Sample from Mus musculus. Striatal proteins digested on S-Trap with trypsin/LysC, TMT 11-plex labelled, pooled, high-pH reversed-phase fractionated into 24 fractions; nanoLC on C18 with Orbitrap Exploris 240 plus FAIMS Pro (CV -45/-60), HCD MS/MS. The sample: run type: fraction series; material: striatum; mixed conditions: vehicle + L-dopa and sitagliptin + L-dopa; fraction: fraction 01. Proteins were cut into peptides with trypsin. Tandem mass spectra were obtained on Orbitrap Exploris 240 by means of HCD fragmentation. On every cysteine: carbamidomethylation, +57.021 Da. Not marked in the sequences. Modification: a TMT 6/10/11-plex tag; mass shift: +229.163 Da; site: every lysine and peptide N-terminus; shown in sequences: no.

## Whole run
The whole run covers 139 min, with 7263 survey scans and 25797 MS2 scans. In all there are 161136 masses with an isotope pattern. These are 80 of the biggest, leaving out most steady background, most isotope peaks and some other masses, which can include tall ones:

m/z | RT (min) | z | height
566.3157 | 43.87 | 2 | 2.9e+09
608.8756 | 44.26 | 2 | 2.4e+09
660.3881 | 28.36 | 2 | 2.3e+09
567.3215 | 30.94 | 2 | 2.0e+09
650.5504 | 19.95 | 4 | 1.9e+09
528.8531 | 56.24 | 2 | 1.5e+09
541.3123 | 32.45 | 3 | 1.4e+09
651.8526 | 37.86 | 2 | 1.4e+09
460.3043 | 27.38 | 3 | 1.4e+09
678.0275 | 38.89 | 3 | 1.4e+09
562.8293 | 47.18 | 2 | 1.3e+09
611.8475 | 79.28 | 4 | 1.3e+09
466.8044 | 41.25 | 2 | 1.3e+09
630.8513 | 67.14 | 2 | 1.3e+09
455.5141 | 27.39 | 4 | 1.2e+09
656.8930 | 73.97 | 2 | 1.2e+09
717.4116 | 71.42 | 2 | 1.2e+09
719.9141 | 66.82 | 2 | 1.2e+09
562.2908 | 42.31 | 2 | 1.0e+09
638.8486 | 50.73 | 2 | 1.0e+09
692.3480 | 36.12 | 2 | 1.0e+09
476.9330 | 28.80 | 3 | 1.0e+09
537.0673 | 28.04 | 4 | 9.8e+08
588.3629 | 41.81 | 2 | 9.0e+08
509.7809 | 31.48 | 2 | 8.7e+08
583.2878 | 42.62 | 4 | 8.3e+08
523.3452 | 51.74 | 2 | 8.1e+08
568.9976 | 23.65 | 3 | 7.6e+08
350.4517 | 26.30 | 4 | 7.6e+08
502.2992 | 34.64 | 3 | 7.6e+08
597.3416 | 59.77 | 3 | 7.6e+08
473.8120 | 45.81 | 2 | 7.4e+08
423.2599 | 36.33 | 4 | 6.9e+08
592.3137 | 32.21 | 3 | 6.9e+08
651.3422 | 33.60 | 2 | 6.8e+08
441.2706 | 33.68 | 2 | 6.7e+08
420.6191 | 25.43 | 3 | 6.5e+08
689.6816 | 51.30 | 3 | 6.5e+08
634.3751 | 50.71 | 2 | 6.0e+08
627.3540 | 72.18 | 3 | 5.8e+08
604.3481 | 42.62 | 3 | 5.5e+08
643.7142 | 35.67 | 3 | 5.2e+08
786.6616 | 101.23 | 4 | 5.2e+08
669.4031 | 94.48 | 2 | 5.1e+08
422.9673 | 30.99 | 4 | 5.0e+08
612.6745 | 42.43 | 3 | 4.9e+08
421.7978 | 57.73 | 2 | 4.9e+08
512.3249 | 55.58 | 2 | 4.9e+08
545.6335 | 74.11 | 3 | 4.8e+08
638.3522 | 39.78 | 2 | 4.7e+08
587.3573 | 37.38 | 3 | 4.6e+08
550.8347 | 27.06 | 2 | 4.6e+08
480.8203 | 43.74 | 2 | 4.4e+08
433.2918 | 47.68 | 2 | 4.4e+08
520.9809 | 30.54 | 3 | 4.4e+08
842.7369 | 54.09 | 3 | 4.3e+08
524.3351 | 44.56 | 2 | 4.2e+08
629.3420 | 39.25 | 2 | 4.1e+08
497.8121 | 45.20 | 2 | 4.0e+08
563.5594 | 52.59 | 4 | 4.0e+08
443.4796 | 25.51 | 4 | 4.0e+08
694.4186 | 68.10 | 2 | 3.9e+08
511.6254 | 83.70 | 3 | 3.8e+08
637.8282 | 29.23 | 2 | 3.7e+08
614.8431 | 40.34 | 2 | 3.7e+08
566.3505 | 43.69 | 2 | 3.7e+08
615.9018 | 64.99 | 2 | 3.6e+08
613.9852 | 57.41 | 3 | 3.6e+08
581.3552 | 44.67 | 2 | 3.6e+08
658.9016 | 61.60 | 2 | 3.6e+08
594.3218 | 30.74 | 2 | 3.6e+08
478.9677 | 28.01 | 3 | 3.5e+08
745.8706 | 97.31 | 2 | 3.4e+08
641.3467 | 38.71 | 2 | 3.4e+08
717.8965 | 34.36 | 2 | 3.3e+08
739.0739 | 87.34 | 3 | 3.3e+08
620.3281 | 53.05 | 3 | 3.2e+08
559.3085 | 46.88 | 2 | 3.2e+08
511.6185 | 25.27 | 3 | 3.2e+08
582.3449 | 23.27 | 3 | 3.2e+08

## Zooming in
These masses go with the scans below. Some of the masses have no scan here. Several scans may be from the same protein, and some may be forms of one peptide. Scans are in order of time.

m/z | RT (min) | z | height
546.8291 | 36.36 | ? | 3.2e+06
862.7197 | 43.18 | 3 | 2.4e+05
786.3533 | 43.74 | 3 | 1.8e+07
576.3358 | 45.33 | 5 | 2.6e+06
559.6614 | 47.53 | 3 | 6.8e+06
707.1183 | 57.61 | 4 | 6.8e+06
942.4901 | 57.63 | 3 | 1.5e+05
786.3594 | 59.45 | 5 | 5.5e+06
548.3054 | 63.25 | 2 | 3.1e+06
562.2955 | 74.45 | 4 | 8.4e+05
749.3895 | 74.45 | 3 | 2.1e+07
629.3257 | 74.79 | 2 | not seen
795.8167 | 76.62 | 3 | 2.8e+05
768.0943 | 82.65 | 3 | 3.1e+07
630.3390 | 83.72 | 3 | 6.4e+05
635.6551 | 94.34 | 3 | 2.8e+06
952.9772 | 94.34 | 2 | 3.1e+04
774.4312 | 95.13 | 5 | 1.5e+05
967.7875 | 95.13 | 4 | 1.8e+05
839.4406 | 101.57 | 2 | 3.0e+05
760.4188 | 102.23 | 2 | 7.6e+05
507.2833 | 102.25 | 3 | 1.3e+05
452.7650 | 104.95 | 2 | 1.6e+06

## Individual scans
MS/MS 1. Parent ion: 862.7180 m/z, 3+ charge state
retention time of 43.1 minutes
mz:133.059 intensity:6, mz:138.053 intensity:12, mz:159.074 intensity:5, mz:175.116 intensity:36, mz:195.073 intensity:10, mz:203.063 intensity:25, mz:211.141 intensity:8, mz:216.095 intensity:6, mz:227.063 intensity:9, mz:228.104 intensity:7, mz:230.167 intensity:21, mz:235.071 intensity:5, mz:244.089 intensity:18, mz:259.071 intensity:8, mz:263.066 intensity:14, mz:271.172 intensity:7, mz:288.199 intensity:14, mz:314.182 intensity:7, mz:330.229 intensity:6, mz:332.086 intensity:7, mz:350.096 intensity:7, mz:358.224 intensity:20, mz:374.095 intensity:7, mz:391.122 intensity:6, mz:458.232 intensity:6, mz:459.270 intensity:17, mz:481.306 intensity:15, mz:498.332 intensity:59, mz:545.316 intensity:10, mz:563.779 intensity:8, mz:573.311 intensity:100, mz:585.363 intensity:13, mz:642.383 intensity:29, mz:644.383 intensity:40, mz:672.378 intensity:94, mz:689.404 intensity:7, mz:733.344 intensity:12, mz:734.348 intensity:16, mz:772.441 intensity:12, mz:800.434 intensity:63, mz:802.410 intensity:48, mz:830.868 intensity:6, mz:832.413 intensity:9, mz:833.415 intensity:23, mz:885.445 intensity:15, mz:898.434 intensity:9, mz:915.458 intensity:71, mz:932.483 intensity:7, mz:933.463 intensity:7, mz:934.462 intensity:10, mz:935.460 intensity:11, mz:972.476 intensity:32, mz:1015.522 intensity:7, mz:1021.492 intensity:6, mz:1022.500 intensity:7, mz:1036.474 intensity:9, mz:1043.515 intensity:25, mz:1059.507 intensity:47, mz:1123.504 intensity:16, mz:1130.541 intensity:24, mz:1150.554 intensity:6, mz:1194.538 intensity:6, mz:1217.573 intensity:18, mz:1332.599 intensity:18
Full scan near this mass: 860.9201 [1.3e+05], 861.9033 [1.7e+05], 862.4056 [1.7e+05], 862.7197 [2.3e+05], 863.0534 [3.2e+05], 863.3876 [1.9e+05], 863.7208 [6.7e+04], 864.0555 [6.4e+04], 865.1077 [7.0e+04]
Peptide candidates:
1) QTNVQDQM[+15.9949]DSASSM[+15.9949]CGSPLIR (0.99)
Identified fragments: int(SA) at 159.074, y1 at 175.116, int(DS) at 203.063, int(PL) at 211.141, int(TN) at 216.095, whole tag at 230.167, int(SM[+15.9949]) at 235.071, int(QD) at 244.089, int(M[+15.9949]D) at 263.066, y2-NH3 at 271.172, y2 at 288.199, a1 at 330.229, int(M[+15.9949]DS-H2O) at 332.086, int(M[+15.9949]DS) at 350.096, b1 at 358.224, int(DQM[+15.9949]) at 391.122, b2 at 459.270, y4-NH3 at 481.306, y4 at 498.332, a3 at 545.316, b3 at 573.311, y5 at 585.363, y6 at 642.383, a4 at 644.383, b4 at 672.378, a5 at 772.441, b5 at 800.434, y7 at 802.410, y8-CH4SO at 885.445, b6-NH3 at 898.434, b6 at 915.458, y9-CH4SO at 972.476, a7 at 1015.522, y9 at 1036.474, b7 at 1043.515, y10-CH4SO at 1059.507, y10 at 1123.504, y11-CH4SO at 1130.541, y11 at 1194.538, y12-CH4SO at 1217.573, y13-CH4SO at 1332.599

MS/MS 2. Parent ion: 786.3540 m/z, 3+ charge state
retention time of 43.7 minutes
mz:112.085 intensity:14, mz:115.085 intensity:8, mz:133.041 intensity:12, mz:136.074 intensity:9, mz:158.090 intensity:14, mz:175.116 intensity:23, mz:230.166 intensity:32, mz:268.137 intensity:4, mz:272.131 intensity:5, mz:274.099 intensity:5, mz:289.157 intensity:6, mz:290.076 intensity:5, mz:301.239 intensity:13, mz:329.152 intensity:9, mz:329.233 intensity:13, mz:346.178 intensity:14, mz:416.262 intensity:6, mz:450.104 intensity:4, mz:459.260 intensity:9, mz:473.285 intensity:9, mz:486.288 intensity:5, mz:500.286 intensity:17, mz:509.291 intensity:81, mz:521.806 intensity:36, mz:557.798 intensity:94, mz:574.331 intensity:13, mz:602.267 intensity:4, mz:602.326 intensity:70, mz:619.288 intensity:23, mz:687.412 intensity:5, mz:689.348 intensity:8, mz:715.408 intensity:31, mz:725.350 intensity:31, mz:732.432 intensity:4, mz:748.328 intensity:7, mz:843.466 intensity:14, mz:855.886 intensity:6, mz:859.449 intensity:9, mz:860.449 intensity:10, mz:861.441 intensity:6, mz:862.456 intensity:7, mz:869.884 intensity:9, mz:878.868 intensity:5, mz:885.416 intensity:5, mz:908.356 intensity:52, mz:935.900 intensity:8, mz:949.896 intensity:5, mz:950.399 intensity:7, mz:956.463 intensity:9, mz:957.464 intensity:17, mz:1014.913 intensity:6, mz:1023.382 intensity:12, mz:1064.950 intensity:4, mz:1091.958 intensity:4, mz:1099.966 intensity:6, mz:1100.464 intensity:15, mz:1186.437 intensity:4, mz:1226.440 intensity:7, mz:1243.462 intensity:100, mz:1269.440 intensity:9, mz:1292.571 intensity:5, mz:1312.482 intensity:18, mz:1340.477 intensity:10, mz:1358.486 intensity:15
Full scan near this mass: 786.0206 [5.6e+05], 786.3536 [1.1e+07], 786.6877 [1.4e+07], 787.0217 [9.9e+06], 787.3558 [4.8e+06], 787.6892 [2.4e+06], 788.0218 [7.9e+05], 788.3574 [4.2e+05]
Peptide candidates:
1) VSGELQRN[+0.9840]GYDCECLGGGR (0.99)
Identified fragments: immonium R-NH3 at 112.085, immonium C(cam) at 133.041, immonium Y at 136.074, y1-NH3 at 158.090, y1 at 175.116, whole tag at 230.166, y3-NH3 at 272.131, int(SGE) at 274.099, y3 at 289.157, int(CE) at 290.076, a1 at 301.239, y4-NH3 at 329.152, b1 at 329.233, y4 at 346.178, b2 at 416.262, int(CEC) at 450.104, y5 at 459.260, b3 at 473.285, b7(2+) at 500.286, b8(2+) at 557.798, a4 at 574.331, y6-NH3 at 602.267, b4 at 602.326, y6 at 619.288, a5 at 687.412, b5 at 715.408, b11(2+) at 725.350, y7 at 748.328, b6 at 843.466, b13(2+) at 869.884, y8 at 908.356, b14(2+) at 949.896, b14(2+) iso1 at 950.399, y18(2+) at 1014.913, y9 at 1023.382, y10 at 1186.437, y11-NH3 at 1226.440, y11 at 1243.462, y12-H2O at 1340.477, y12 at 1358.486

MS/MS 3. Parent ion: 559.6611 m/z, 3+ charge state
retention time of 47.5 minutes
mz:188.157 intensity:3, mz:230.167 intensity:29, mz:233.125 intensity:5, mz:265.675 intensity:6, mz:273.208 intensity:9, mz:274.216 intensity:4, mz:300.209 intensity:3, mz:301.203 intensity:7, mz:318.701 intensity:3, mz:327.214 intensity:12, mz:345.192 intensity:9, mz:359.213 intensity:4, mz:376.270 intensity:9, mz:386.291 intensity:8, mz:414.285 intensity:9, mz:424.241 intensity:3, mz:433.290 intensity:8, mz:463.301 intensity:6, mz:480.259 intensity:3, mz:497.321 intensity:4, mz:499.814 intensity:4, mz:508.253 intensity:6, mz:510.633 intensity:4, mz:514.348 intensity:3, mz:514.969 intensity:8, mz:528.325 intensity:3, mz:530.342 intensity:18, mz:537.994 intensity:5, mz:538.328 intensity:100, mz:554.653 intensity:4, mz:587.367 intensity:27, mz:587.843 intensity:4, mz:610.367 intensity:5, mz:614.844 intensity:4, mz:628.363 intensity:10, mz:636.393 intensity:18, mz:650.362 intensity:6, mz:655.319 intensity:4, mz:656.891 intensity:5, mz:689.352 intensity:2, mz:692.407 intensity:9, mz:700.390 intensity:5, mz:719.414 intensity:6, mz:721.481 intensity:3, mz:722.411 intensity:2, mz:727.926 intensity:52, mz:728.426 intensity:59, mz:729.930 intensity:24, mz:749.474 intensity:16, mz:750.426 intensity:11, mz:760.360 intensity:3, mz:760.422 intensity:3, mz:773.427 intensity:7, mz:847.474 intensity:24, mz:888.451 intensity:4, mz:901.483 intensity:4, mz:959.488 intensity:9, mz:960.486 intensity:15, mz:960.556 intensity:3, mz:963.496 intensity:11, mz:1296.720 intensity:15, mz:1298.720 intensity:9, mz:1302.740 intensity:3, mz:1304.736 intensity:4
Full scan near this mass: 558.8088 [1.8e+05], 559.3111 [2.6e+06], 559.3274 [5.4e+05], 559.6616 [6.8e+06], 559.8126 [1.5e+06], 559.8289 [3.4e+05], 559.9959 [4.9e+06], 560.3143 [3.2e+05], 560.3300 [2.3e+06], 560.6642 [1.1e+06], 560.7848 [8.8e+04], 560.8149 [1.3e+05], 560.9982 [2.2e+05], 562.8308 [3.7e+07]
Peptide candidates:
1) ALM[+15.9949]RLPYGPGK (0.99)
Identified fragments: whole tag at 230.167, y3(2+) at 265.675, a1 at 273.208, b1 at 301.203, b4(2+) at 359.213, y1 at 376.270, a2 at 386.291, b2 at 414.285, y6(2+) at 424.241, y2 at 433.290, b3-CH4SO at 497.321, y3 at 530.342, parent-CH4SO(3+) at 538.328, y4 at 587.367, b4-NH3 at 700.390, y5 at 750.426, y6 at 847.474, y7 at 960.556

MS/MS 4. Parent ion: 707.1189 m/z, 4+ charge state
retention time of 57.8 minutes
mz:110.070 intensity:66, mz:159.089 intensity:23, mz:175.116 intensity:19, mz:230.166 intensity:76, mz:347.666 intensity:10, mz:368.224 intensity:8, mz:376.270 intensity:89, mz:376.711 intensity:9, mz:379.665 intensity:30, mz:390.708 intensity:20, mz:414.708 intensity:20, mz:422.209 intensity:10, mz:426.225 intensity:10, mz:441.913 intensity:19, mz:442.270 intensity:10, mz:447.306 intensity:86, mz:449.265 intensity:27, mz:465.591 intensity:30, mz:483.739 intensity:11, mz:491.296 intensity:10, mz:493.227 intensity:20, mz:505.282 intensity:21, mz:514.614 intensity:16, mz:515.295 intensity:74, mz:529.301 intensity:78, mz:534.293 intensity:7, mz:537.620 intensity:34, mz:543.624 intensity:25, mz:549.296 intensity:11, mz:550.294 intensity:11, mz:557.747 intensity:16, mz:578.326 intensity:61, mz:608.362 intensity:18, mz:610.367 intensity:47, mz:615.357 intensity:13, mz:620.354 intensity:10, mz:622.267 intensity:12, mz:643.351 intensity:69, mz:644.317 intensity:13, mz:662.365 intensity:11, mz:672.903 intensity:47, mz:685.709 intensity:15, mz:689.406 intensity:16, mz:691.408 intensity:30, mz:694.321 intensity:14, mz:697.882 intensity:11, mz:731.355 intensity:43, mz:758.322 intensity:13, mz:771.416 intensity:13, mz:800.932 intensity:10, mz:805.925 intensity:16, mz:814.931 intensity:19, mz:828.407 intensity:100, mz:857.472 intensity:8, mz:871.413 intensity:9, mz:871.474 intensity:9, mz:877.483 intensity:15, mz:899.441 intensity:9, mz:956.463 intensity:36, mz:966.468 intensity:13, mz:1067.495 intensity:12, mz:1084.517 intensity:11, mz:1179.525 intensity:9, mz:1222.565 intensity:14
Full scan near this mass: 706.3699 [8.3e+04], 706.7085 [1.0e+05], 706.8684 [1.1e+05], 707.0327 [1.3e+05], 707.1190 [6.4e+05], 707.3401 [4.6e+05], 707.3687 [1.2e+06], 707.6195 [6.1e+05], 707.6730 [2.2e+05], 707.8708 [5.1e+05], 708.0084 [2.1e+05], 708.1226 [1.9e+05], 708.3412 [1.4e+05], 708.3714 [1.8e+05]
Peptide candidates:
1) LGDQHADKAFSIQGAPSDSGPLR (0.99)
Identified fragments: immonium H at 110.070, y1 at 175.116, whole tag at 230.166, y3-NH3 at 368.224, b5(2+) at 390.708, y8(2+) at 414.708, b6(2+) at 426.225, b8(3+) at 441.913, y4 at 442.270, b9(3+) at 465.591, b7(2+) at 483.739, b10(3+) at 514.614, b3 at 515.295, y5 at 529.301, b11(3+) at 543.624, a4 at 615.357, b4 at 643.351, b8(2+) at 662.365, b9(2+) at 697.882, y7 at 731.355, b10(2+) at 771.416, b11-H2O(2+) at 805.925, b11(2+) at 814.931, y8 at 828.407, b12(2+) at 871.474, y9 at 899.441, y10 at 956.463, b7 at 966.468, y11-NH3 at 1067.495, y11 at 1084.517
Likely also present: M[+15.9949]HEDINEEWISDK/3 at m/z 707.34, with y1 at 376.270, y2 at 491.296, y3 at 578.326, y4 at 691.408, b4 at 758.322, y5 at 877.483

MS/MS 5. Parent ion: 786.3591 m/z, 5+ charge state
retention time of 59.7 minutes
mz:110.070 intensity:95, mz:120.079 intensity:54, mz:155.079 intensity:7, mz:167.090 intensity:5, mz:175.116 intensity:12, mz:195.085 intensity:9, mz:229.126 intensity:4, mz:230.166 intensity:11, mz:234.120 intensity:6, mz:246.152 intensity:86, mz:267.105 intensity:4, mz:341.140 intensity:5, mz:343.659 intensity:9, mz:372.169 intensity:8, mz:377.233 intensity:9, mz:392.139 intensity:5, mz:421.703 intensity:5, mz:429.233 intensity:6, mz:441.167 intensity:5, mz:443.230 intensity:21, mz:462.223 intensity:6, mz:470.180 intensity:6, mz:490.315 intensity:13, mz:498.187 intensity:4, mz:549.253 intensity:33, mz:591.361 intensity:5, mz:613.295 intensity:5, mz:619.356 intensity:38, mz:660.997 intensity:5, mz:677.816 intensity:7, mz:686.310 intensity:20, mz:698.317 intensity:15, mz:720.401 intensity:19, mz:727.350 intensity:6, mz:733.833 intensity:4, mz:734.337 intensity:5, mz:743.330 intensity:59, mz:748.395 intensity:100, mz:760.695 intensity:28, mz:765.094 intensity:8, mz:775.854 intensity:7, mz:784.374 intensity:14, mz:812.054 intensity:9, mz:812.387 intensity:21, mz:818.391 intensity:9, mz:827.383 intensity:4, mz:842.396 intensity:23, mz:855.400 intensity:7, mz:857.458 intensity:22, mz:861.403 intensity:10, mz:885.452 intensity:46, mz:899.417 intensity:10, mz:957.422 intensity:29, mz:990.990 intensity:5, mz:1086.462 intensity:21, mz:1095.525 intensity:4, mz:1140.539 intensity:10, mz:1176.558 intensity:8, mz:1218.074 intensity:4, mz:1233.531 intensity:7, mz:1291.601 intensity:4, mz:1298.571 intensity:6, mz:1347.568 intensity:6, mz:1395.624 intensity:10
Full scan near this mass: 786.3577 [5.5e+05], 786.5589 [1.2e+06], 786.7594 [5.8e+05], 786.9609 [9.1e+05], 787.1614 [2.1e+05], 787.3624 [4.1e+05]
Peptide candidates:
1) FLEEHPGGEEVLREQAGGDATENFEDVGHSTDAR (0.99)
Identified fragments: immonium H at 110.070, immonium F at 120.079, int(PG) at 155.079, int(GH-CO) at 167.090, y1 at 175.116, int(GH) at 195.085, y2-NH3 at 229.126, whole tag at 230.166, y2 at 246.152, int(EH) at 267.105, int(PGGE) at 341.140, y6(2+) at 343.659, y7(2+) at 372.169, b1 at 377.233, int(FED) at 392.139, y8(2+) at 421.703, int(HSTD) at 441.167, b5(2+) at 443.230, y4 at 462.223, int(PGGEE) at 470.180, b2 at 490.315, y5 at 549.253, a3 at 591.361, b9(2+) at 613.295, b3 at 619.356, b10(2+) at 677.816, y6 at 686.310, a4 at 720.401, b11(2+) at 727.350, y7 at 743.330, b4 at 748.395, b19(3+) at 760.695, b20(3+) at 784.374, y8 at 842.396, a5 at 857.458, b5 at 885.452, y9 at 957.422, y10 at 1086.462, b19(2+) at 1140.539, b21-NH3(2+) at 1218.074, y11 at 1233.531, y12 at 1347.568

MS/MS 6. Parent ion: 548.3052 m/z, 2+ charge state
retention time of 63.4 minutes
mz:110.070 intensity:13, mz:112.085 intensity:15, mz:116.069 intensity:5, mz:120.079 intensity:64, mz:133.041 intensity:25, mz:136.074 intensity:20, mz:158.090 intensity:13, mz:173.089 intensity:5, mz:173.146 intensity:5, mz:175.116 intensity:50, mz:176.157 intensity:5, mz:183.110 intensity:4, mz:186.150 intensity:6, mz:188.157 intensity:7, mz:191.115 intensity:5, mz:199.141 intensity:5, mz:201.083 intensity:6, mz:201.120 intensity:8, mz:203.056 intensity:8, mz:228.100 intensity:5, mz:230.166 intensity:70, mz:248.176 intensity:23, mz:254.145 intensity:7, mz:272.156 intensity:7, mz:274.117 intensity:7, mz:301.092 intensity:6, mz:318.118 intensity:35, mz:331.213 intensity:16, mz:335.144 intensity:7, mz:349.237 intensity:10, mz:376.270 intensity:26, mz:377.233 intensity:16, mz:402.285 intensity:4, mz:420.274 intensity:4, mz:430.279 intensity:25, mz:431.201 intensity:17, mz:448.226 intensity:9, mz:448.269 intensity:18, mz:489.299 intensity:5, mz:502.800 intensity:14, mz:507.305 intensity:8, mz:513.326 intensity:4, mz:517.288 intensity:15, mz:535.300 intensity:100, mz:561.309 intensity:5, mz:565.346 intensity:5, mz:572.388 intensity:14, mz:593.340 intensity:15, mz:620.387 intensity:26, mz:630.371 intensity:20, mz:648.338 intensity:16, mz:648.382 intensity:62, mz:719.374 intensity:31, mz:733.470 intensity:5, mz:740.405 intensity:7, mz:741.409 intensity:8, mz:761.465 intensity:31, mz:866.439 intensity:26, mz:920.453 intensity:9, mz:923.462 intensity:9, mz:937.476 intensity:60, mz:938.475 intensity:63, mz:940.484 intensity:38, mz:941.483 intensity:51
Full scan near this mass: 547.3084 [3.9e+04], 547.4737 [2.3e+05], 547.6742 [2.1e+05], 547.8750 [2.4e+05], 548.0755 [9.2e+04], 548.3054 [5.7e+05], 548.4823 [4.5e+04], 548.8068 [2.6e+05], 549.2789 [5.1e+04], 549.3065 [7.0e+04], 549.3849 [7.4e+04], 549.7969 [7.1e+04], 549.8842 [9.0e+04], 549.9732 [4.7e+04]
Peptide candidates:
1) FASILCR (0.99)
Identified fragments: immonium R-NH3 at 112.085, immonium F at 120.079, immonium C(cam) at 133.041, y1-NH3 at 158.090, y1 at 175.116, int(SI-H2O) at 183.110, int(SI) at 201.120, whole tag at 230.166, int(ASI-H2O) at 254.145, int(ASI) at 272.156, int(LC) at 274.117, y2-NH3 at 318.118, y2 at 335.144, a1 at 349.237, b1 at 377.233, a2 at 420.274, y3-NH3 at 431.201, y3 at 448.226, b2 at 448.269, a3 at 507.305, b3-H2O at 517.288, b3 at 535.300, y4 at 561.309, a4 at 620.387, b4-H2O at 630.371, y5 at 648.338, b4 at 648.382, y6 at 719.374, a5 at 733.470, b5 at 761.465

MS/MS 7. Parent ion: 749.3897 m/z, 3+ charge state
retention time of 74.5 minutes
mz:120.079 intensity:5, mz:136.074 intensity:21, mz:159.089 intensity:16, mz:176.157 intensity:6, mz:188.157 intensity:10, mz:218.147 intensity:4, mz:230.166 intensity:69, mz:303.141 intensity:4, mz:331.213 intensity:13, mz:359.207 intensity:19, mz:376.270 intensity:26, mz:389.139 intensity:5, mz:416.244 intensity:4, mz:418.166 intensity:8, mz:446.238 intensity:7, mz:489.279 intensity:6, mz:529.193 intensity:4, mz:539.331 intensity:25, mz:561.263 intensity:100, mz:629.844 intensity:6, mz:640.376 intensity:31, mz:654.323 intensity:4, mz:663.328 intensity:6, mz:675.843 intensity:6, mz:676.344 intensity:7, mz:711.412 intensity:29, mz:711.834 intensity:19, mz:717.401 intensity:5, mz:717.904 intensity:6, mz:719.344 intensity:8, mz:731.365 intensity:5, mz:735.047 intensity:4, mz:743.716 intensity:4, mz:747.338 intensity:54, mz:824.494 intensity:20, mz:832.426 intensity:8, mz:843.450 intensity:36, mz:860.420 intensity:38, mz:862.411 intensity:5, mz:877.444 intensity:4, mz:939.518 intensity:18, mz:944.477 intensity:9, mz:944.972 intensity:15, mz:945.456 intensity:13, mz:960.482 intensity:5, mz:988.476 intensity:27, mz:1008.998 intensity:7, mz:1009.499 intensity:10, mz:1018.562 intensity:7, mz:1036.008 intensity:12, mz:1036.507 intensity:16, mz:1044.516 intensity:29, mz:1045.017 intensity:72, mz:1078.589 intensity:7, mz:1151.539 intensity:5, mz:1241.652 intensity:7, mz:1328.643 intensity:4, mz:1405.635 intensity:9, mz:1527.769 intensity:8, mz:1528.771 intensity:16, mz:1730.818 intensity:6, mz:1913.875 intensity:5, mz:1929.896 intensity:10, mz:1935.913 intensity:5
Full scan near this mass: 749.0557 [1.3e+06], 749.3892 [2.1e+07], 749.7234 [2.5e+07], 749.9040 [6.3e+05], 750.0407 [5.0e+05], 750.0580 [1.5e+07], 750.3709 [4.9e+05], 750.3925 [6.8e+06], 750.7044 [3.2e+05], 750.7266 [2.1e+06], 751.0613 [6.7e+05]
Peptide candidates:
1) ESDWLQYRDLATYK (0.99)
Identified fragments: immonium Y at 136.074, immonium W at 159.089, whole tag at 230.166, a1 at 331.213, b1 at 359.207, y1 at 376.270, int(SDW) at 389.139, b2 at 446.238, y2 at 539.331, b3 at 561.263, y8(2+) at 629.844, y3 at 640.376, b8(2+) at 654.323, y4 at 711.412, b9(2+) at 711.834, a4 at 719.344, parent-NH3(3+) at 743.716, b4 at 747.338, y5 at 824.494, a5 at 832.426, y11(2+) at 843.450, b5 at 860.420, y6 at 939.518, y13(2+) at 944.477, y13(2+) iso1 at 944.972, a6 at 960.482, b6 at 988.476, y7-NH3 at 1078.589, b7 at 1151.539, y8-NH3 at 1241.652, b9-NH3 at 1405.635

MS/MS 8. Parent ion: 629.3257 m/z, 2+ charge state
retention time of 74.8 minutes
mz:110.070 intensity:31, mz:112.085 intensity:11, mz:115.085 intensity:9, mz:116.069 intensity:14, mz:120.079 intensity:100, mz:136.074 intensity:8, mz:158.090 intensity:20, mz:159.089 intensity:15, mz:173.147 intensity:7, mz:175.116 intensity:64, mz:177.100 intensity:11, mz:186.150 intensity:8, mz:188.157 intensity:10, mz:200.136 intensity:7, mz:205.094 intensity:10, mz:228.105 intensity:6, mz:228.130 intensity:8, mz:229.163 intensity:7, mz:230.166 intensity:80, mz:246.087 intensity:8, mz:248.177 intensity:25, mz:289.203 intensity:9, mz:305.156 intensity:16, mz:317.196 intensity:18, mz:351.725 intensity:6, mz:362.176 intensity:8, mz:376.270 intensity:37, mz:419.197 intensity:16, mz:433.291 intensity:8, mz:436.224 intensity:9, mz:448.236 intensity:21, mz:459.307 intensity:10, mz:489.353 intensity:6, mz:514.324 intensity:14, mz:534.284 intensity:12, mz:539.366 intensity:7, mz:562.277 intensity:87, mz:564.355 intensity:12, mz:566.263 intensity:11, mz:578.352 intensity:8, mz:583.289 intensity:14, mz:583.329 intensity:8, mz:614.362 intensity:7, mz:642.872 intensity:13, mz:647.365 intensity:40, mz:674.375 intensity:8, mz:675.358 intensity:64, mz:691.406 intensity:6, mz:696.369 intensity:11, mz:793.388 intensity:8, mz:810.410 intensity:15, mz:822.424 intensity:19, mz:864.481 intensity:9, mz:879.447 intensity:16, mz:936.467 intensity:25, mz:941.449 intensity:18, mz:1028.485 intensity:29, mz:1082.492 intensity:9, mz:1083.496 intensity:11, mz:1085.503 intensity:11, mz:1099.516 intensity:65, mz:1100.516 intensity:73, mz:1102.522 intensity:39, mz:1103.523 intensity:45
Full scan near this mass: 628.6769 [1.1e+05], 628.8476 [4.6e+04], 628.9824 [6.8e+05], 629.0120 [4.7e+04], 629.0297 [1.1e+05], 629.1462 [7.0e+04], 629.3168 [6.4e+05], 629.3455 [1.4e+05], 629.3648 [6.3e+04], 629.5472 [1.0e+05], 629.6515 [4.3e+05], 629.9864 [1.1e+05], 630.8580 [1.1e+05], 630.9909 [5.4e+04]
Peptide candidates:
1) SMNIFGGFR (0.99)
Identified fragments: immonium R-NH3 at 112.085, immonium F at 120.079, y1-NH3 at 158.090, y1 at 175.116, int(FG-CO) at 177.100, int(NI-CO) at 200.136, int(FG) at 205.094, int(NI) at 228.130, whole tag at 230.166, int(MN) at 246.087, a1 at 289.203, y2-NH3 at 305.156, b1 at 317.196, y3-NH3 at 362.176, y4-NH3 at 419.197, y4 at 436.224, b2 at 448.236, a3 at 534.284, b3 at 562.277, y5-NH3 at 566.263, y5 at 583.289, a4 at 647.365, b4 at 675.358, y6 at 696.369, y7-NH3 at 793.388, y7 at 810.410, b5 at 822.424, b6 at 879.447, b7 at 936.467, y8 at 941.449

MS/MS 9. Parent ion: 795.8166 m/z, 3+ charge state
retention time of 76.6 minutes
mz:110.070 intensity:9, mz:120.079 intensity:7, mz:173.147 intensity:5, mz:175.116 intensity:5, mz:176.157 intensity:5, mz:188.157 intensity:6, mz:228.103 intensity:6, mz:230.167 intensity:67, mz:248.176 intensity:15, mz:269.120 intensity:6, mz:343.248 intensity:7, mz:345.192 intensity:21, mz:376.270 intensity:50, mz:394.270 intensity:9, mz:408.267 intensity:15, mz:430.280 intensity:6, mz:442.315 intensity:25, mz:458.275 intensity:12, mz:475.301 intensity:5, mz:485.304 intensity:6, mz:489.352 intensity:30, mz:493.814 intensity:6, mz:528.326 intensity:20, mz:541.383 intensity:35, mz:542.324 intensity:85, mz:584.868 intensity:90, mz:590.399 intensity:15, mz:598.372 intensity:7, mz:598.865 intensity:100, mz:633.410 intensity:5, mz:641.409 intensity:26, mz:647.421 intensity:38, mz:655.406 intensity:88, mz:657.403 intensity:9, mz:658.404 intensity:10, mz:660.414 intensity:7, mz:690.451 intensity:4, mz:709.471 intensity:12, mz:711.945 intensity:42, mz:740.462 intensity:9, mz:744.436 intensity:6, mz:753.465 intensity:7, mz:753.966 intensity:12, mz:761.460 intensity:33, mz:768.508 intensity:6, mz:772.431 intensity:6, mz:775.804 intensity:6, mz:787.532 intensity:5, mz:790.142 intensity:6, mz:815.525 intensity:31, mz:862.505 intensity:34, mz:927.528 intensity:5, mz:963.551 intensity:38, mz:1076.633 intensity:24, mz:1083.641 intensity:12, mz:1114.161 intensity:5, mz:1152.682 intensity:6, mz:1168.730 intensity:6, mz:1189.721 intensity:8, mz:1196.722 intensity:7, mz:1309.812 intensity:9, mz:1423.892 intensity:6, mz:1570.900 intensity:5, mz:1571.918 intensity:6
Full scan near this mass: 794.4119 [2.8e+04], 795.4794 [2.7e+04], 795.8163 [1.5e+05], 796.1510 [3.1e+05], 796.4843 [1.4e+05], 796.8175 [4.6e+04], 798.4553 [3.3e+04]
Peptide candidates:
1) DIKPGNLLLTTNGTLK (0.99)
Identified fragments: whole tag at 230.167, int(PGN) at 269.120, b1 at 345.192, y1 at 376.270, b3(2+) at 408.267, a2 at 430.280, b2 at 458.275, b5(2+) at 485.304, y2 at 489.352, b6(2+) at 542.324, y3 at 590.399, b7(2+) at 598.865, y4 at 647.421, b8(2+) at 655.406, b9(2+) at 711.945, y5-NH3 at 744.436, b10-H2O(2+) at 753.465, b10-H2O(2+) iso1 at 753.966, y5 at 761.460, a3 at 787.532, parent-NH3(3+) at 790.142, b3 at 815.525, y6 at 862.505, y7 at 963.551, y8 at 1076.633, b6 at 1083.641, a7 at 1168.730, y9 at 1189.721, b7 at 1196.722, b8 at 1309.812, y13 at 1570.900

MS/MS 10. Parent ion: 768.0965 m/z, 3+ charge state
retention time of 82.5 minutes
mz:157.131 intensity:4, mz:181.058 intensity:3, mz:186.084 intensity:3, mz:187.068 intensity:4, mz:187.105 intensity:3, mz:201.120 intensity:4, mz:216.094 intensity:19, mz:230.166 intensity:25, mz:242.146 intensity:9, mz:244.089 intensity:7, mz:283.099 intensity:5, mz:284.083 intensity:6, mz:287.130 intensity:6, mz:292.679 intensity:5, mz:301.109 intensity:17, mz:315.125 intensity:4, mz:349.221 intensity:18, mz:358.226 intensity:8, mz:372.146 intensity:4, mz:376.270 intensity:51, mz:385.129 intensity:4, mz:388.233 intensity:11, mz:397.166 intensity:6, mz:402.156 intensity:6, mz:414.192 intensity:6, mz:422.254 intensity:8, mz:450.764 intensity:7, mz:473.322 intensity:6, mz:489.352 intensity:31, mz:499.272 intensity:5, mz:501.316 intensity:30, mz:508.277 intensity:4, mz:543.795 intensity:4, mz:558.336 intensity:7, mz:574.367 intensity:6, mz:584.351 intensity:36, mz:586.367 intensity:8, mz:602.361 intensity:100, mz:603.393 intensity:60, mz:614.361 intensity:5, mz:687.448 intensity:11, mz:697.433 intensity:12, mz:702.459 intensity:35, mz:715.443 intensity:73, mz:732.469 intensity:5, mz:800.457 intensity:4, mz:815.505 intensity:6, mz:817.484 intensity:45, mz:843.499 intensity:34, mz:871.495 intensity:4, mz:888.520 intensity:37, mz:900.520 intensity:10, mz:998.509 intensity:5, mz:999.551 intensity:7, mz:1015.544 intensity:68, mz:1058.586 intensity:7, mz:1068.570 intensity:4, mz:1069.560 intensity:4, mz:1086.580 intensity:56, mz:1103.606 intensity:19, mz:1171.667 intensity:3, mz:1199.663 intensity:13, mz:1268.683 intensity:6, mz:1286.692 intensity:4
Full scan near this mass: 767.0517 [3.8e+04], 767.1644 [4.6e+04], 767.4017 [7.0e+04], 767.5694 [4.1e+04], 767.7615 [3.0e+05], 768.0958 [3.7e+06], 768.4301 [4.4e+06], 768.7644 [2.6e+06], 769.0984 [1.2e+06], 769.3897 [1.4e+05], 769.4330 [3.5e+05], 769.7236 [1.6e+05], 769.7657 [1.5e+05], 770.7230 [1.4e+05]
Peptide candidates:
1) GTLTLQGDALSQADVNLK (0.99)
Identified fragments: int(QG) at 186.084, int(DA) at 187.068, int(LS) at 201.120, int(SQ) at 216.094, whole tag at 230.166, int(LQ) at 242.146, int(GDA) at 244.089, int(SQA) at 287.130, int(QGD) at 301.109, int(QAD) at 315.125, int(QGDA) at 372.146, y1 at 376.270, b2 at 388.233, int(SQAD) at 402.156, int(LQGD) at 414.192, a3 at 473.322, y2 at 489.352, b3 at 501.316, y8-NH3(2+) at 543.795, a4 at 574.367, b4-H2O at 584.351, y3-NH3 at 586.367, b4 at 602.361, y3 at 603.393, a5 at 687.448, b5-H2O at 697.433, y4 at 702.459, b5 at 715.443, y5-NH3 at 800.457, a6 at 815.505, y5 at 817.484, b6 at 843.499, y6-NH3 at 871.495, y6 at 888.520, b7 at 900.520, b8-NH3 at 998.509, y7-NH3 at 999.551, b8 at 1015.544, a9 at 1058.586, b9-H2O at 1068.570, b9-NH3 at 1069.560, b9 at 1086.580, y8 at 1103.606, a10 at 1171.667, b10 at 1199.663, b11-H2O at 1268.683, b11 at 1286.692

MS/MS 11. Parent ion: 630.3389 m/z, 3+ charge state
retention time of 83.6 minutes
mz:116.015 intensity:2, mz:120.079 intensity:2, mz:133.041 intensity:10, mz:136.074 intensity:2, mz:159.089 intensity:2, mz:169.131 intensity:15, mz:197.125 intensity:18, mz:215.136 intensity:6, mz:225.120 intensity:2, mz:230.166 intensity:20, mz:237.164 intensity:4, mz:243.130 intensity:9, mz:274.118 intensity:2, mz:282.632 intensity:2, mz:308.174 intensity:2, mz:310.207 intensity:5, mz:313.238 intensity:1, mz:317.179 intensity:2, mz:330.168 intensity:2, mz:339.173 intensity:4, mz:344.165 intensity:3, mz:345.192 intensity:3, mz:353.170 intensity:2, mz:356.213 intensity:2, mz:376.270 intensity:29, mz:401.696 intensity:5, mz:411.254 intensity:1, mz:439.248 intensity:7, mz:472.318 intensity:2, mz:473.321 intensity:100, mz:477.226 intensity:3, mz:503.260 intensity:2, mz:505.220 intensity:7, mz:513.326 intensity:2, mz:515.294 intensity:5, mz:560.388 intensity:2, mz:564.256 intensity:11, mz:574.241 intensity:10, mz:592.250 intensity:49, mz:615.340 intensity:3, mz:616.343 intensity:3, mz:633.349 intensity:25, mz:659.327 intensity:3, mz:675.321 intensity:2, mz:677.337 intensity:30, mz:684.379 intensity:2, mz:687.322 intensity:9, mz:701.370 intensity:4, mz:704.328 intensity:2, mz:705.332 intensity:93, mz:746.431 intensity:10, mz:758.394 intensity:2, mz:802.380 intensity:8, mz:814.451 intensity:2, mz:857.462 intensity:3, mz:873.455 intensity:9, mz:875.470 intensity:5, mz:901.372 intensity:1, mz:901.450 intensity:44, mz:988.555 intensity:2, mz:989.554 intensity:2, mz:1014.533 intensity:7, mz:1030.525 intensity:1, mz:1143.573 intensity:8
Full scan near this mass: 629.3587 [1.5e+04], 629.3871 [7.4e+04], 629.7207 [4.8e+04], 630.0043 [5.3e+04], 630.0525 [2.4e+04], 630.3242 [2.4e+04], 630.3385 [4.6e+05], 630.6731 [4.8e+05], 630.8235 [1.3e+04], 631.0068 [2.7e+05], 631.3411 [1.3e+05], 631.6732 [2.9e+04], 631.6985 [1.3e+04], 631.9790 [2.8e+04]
Peptide candidates:
1) DCSIPVIELCPK (0.99)
Identified fragments: immonium C(cam) at 133.041, int(PV-CO) at 169.131, int(PV) at 197.125, int(IE-CO) at 215.136, int(IE-H2O) at 225.120, whole tag at 230.166, y2(2+) at 237.164, int(IE) at 243.130, int(LC) at 274.118, int(IPV) at 310.207, y3(2+) at 317.179, b1 at 345.192, int(IEL) at 356.213, y1 at 376.270, int(PVIE) at 439.248, y2 at 473.321, a2 at 477.226, b2 at 505.220, a3 at 564.256, b3-H2O at 574.241, b3 at 592.250, y3-H2O at 615.340, y3 at 633.349, a4 at 677.337, y10-NH3(2+) at 684.379, b4-H2O at 687.322, b4 at 705.332, y4 at 746.431, b5 at 802.380, y5-H2O at 857.462, a6 at 873.455, y5 at 875.470, b6 at 901.450, y6 at 988.555, y6 iso1 at 989.554, b7 at 1014.533, b8 at 1143.573

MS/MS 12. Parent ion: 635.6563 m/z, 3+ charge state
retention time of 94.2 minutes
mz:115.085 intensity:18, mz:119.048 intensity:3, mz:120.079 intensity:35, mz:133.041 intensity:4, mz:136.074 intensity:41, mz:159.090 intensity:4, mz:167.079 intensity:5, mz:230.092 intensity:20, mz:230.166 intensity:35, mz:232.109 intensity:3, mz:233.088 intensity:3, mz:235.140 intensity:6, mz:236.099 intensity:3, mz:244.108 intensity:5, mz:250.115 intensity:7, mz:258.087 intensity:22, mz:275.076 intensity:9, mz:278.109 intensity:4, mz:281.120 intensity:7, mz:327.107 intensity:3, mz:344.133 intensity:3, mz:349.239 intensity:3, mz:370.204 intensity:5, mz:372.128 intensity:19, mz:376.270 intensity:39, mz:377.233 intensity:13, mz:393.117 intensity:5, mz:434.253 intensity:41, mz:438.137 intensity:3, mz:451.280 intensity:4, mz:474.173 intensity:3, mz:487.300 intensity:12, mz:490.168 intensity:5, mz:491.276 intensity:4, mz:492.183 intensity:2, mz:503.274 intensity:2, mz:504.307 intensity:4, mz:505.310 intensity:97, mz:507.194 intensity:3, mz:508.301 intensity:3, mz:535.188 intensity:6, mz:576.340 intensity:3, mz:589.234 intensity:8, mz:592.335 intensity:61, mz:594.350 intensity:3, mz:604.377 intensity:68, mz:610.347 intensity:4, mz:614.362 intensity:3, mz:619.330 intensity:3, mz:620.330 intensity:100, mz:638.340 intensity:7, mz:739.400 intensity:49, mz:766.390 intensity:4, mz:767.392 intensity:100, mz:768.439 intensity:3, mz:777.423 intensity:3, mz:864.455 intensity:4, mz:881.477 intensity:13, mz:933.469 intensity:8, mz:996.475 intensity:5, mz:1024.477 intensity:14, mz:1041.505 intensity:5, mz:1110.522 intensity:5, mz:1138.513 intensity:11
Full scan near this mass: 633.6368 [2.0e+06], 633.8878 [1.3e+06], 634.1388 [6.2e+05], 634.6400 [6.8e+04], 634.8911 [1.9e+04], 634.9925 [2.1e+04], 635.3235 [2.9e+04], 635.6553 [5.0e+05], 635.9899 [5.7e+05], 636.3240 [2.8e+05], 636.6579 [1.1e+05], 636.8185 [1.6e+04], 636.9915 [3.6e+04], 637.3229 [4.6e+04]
Peptide candidates:
1) FGWFPCNYVEK (0.99)
Identified fragments: immonium F at 120.079, immonium C(cam) at 133.041, immonium Y at 136.074, immonium W at 159.090, int(PC-CO) at 230.092, whole tag at 230.166, int(NY-CO) at 250.115, int(PC) at 258.087, int(CN) at 275.076, int(NY) at 278.109, a1 at 349.239, int(PCN) at 372.128, y1 at 376.270, b1 at 377.233, b2 at 434.253, int(CNY) at 438.137, y2-H2O at 487.300, y2 at 505.310, int(PCNY) at 535.188, a3 at 592.335, y3 at 604.377, b3 at 620.330, a4 at 739.400, b4 at 767.392, b5 at 864.455, y5 at 881.477, a6 at 996.475, b6 at 1024.477, y6 at 1041.505, a7 at 1110.522, b7 at 1138.513

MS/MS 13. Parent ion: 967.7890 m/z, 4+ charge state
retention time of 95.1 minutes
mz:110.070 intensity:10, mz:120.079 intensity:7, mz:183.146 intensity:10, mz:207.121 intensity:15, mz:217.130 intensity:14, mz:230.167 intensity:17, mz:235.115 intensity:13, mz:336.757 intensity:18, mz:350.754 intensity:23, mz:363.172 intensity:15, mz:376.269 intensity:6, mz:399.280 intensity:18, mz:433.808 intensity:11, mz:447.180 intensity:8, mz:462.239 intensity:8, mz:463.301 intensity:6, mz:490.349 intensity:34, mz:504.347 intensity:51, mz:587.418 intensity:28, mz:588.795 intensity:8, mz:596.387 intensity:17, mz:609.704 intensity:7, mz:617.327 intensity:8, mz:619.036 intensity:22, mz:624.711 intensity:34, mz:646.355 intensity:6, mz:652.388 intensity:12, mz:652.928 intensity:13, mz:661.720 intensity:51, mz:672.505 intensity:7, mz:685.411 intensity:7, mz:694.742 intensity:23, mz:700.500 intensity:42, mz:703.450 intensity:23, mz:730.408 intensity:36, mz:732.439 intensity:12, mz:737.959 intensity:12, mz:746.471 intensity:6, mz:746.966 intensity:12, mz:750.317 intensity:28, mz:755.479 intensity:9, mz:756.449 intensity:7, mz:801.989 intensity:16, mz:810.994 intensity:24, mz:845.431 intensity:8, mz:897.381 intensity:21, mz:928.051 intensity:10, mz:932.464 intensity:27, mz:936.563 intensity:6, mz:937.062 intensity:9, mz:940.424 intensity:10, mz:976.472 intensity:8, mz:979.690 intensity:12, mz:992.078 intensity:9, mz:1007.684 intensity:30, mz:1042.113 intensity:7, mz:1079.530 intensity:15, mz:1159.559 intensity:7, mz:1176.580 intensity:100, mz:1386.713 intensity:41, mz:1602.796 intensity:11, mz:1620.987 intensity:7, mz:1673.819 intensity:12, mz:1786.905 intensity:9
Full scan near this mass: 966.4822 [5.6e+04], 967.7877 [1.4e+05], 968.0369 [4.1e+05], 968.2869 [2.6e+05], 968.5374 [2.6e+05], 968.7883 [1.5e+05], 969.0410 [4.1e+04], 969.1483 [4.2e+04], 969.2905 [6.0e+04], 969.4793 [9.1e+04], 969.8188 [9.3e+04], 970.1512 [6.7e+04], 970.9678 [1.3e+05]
Peptide candidates:
1) KLPPLPSLTSQPHQVLASEPIPFSDLQQVSR (0.99)
Identified fragments: immonium H at 110.070, immonium F at 120.079, int(PH-CO) at 207.121, whole tag at 230.167, int(PH) at 235.115, b2(2+) at 350.754, int(QPH) at 363.172, b3(2+) at 399.280, int(PFSD) at 447.180, int(PHQV) at 462.239, b5(2+) at 504.347, b1 at 587.418, y10(2+) at 588.795, b7(2+) at 596.387, y5 at 617.327, b13(3+) at 619.036, int(PHQVLA) at 646.355, b8(2+) at 652.928, b14(3+) at 661.720, a2 at 672.505, b15(3+) at 694.742, b2 at 700.500, b9(2+) at 703.450, y6 at 730.408, b16(3+) at 732.439, b10-H2O(2+) at 737.959, b10(2+) at 746.966, b11-H2O(2+) at 801.989, b11(2+) at 810.994, y7 at 845.431, b13(2+) at 928.051, y8 at 932.464, a5 at 979.690, b14(2+) at 992.078, b5 at 1007.684, y9 at 1079.530, y10-NH3 at 1159.559, y10 at 1176.580, y12 at 1386.713, y14 at 1602.796, b11 at 1620.987, y15 at 1673.819, y16 at 1786.905

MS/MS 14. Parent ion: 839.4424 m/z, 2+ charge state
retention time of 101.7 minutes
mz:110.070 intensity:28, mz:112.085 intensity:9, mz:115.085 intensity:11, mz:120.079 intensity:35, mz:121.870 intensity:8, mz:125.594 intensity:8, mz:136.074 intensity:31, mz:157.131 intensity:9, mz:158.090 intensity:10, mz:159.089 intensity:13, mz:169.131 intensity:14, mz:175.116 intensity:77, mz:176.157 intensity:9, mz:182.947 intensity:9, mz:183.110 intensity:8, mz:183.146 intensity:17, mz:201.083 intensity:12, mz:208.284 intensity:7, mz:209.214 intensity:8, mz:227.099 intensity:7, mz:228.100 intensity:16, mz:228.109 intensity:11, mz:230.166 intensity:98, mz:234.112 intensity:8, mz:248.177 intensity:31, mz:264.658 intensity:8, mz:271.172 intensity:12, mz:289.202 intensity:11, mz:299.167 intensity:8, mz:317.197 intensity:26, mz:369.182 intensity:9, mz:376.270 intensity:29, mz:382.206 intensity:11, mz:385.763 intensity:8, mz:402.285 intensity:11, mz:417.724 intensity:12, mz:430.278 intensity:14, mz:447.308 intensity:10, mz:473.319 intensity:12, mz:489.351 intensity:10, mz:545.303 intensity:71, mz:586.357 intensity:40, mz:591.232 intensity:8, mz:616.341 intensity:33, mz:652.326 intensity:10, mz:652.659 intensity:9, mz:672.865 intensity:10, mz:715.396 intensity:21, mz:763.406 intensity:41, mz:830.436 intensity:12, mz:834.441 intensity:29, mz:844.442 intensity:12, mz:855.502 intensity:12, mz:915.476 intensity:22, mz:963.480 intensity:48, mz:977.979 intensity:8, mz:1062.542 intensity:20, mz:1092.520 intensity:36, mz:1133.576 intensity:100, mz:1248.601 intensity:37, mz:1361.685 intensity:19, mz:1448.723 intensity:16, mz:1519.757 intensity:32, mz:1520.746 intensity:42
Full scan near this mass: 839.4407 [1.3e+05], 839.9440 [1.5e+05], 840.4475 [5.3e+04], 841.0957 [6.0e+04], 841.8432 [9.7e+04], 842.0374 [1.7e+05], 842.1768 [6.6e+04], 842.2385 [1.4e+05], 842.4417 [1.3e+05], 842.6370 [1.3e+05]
Peptide candidates:
1) SLDAFAEEVGAALR (0.99)
Identified fragments: immonium R-NH3 at 112.085, immonium F at 120.079, y1-NH3 at 158.090, y1 at 175.116, int(AE) at 201.083, whole tag at 230.166, y2-NH3 at 271.172, a1 at 289.202, int(VGAA) at 299.167, b1 at 317.197, a2 at 402.285, b2 at 430.278, b3 at 545.303, y6 at 586.357, b4 at 616.341, y7 at 715.396, b5 at 763.406, parent-H2O(2+) at 830.436, b6 at 834.441, y8 at 844.442, y9 at 915.476, b7 at 963.480, y10 at 1062.542, b8 at 1092.520, y11 at 1133.576, y12 at 1248.601, y13 at 1361.685

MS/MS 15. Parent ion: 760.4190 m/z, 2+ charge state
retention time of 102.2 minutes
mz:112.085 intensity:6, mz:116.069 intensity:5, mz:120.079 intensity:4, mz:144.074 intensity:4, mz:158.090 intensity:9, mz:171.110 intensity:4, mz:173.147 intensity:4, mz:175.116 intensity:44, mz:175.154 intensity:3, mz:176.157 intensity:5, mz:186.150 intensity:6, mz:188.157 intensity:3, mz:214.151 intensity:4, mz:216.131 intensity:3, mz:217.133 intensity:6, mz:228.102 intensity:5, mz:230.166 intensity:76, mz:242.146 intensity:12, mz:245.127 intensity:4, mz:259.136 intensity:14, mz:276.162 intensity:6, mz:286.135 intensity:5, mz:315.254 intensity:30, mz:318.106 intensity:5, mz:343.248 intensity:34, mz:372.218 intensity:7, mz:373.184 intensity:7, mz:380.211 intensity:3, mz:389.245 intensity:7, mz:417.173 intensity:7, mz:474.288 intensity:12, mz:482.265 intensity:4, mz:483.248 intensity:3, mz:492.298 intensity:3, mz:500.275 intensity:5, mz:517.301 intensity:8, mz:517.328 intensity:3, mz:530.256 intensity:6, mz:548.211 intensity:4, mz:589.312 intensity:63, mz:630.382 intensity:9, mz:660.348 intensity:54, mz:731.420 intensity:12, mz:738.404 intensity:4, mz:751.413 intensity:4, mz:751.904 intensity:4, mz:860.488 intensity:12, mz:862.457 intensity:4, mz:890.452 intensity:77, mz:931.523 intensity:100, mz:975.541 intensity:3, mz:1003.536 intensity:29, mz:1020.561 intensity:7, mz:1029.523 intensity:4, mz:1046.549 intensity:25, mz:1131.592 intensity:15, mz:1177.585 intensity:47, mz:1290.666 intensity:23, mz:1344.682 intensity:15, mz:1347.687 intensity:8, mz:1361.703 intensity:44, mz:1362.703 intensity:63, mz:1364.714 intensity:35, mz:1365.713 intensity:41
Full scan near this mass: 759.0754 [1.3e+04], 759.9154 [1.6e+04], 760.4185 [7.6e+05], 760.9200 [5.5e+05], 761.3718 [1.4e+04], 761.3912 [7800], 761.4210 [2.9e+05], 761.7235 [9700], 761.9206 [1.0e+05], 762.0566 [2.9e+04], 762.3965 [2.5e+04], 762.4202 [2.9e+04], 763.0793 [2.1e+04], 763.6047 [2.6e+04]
Peptide candidates:
1) LMDAVMLQLTR (0.99)
Identified fragments: immonium R-NH3 at 112.085, y1-NH3 at 158.090, int(AV) at 171.110, y1 at 175.116, int(LQ-CO) at 214.151, int(ML-CO) at 217.133, whole tag at 230.166, int(LQ) at 242.146, int(ML) at 245.127, y2-NH3 at 259.136, y2 at 276.162, int(DAV) at 286.135, a1 at 315.254, int(MDA) at 318.106, b1 at 343.248, y3-NH3 at 372.218, int(MLQ) at 373.184, y3 at 389.245, int(MDAV) at 417.173, b2 at 474.288, y4-NH3 at 500.275, y4 at 517.301, b3 at 589.312, y5 at 630.382, b4 at 660.348, parent-H2O(2+) at 751.413, parent-NH3(2+) at 751.904, y7 at 860.488, a6 at 862.457, b6 at 890.452, y8 at 931.523, a7 at 975.541, b7 at 1003.536, y9-NH3 at 1029.523, y9 at 1046.549, b8 at 1131.592, y10 at 1177.585

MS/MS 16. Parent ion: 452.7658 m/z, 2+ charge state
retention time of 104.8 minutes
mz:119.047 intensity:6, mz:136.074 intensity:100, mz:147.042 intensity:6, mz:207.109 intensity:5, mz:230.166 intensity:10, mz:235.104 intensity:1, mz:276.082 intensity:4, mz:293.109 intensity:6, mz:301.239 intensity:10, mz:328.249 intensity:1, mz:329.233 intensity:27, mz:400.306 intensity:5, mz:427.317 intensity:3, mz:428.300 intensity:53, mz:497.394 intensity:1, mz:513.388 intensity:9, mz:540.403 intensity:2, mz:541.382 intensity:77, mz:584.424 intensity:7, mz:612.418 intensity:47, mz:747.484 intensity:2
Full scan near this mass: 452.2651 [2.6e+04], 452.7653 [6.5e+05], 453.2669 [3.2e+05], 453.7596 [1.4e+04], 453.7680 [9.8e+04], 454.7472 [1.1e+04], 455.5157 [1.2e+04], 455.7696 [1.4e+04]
Peptide candidates: none found

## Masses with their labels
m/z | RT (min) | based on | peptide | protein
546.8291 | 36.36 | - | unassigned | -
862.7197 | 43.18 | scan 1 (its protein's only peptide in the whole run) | QTNVQDQM[+15.9949]DSASSM[+15.9949]CGSPLIR | Snx16 (rests on one peptide)
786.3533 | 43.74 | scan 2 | VSGELQRN[+0.9840]GYDCECLGGGR | Phpt1
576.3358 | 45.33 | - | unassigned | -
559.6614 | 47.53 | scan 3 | ALM[+15.9949]RLPYGPGK | Scg2
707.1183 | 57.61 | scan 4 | LGDQHADKAFSIQGAPSDSGPLR | Amph
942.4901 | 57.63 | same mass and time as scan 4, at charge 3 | LGDQHADKAFSIQGAPSDSGPLR | Amph
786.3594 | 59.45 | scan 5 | FLEEHPGGEEVLREQAGGDATENFEDVGHSTDAR | Cyb5a
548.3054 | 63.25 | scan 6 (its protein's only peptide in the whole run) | FASILCR | Gba2 (rests on one peptide)
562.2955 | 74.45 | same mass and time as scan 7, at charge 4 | ESDWLQYRDLATYK | Amph
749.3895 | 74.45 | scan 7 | ESDWLQYRDLATYK | Amph
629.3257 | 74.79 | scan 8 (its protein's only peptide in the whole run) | SMNIFGGFR | Slc25a24 (rests on one peptide)
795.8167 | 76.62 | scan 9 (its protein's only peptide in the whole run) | DIKPGNLLLTTNGTLK | Stk11 (rests on one peptide)
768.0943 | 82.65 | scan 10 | GTLTLQGDALSQADVNLK | Rogdi
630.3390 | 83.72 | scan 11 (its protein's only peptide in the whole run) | DCSIPVIELCPK | Crybg3 (rests on one peptide)
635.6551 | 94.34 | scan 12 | FGWFPCNYVEK | Itsn2
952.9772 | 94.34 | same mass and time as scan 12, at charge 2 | FGWFPCNYVEK | Itsn2
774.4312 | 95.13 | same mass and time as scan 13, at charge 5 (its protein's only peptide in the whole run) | KLPPLPSLTSQPHQVLASEPIPFSDLQQVSR | Lamtor1 (rests on one peptide)
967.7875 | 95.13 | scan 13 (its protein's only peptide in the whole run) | KLPPLPSLTSQPHQVLASEPIPFSDLQQVSR | Lamtor1 (rests on one peptide)
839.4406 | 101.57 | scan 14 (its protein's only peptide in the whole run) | SLDAFAEEVGAALR | Tsr3 (rests on one peptide)
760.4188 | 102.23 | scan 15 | LMDAVMLQLTR | Rogdi
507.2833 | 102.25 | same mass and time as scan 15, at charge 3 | LMDAVMLQLTR | Rogdi
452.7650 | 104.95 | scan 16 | unassigned | -

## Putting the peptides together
- Scans 4 and 7: 2 peptides of Amphiphysin (Amph, Q7TQF7). These scans cover residues 234-256 and 661-674 of its 686 residues.
- Scans 10 and 15: 2 peptides of Protein rogdi homolog (Rogdi, Q3TDK6). These scans cover residues 73-90 and 145-155 of its 287 residues.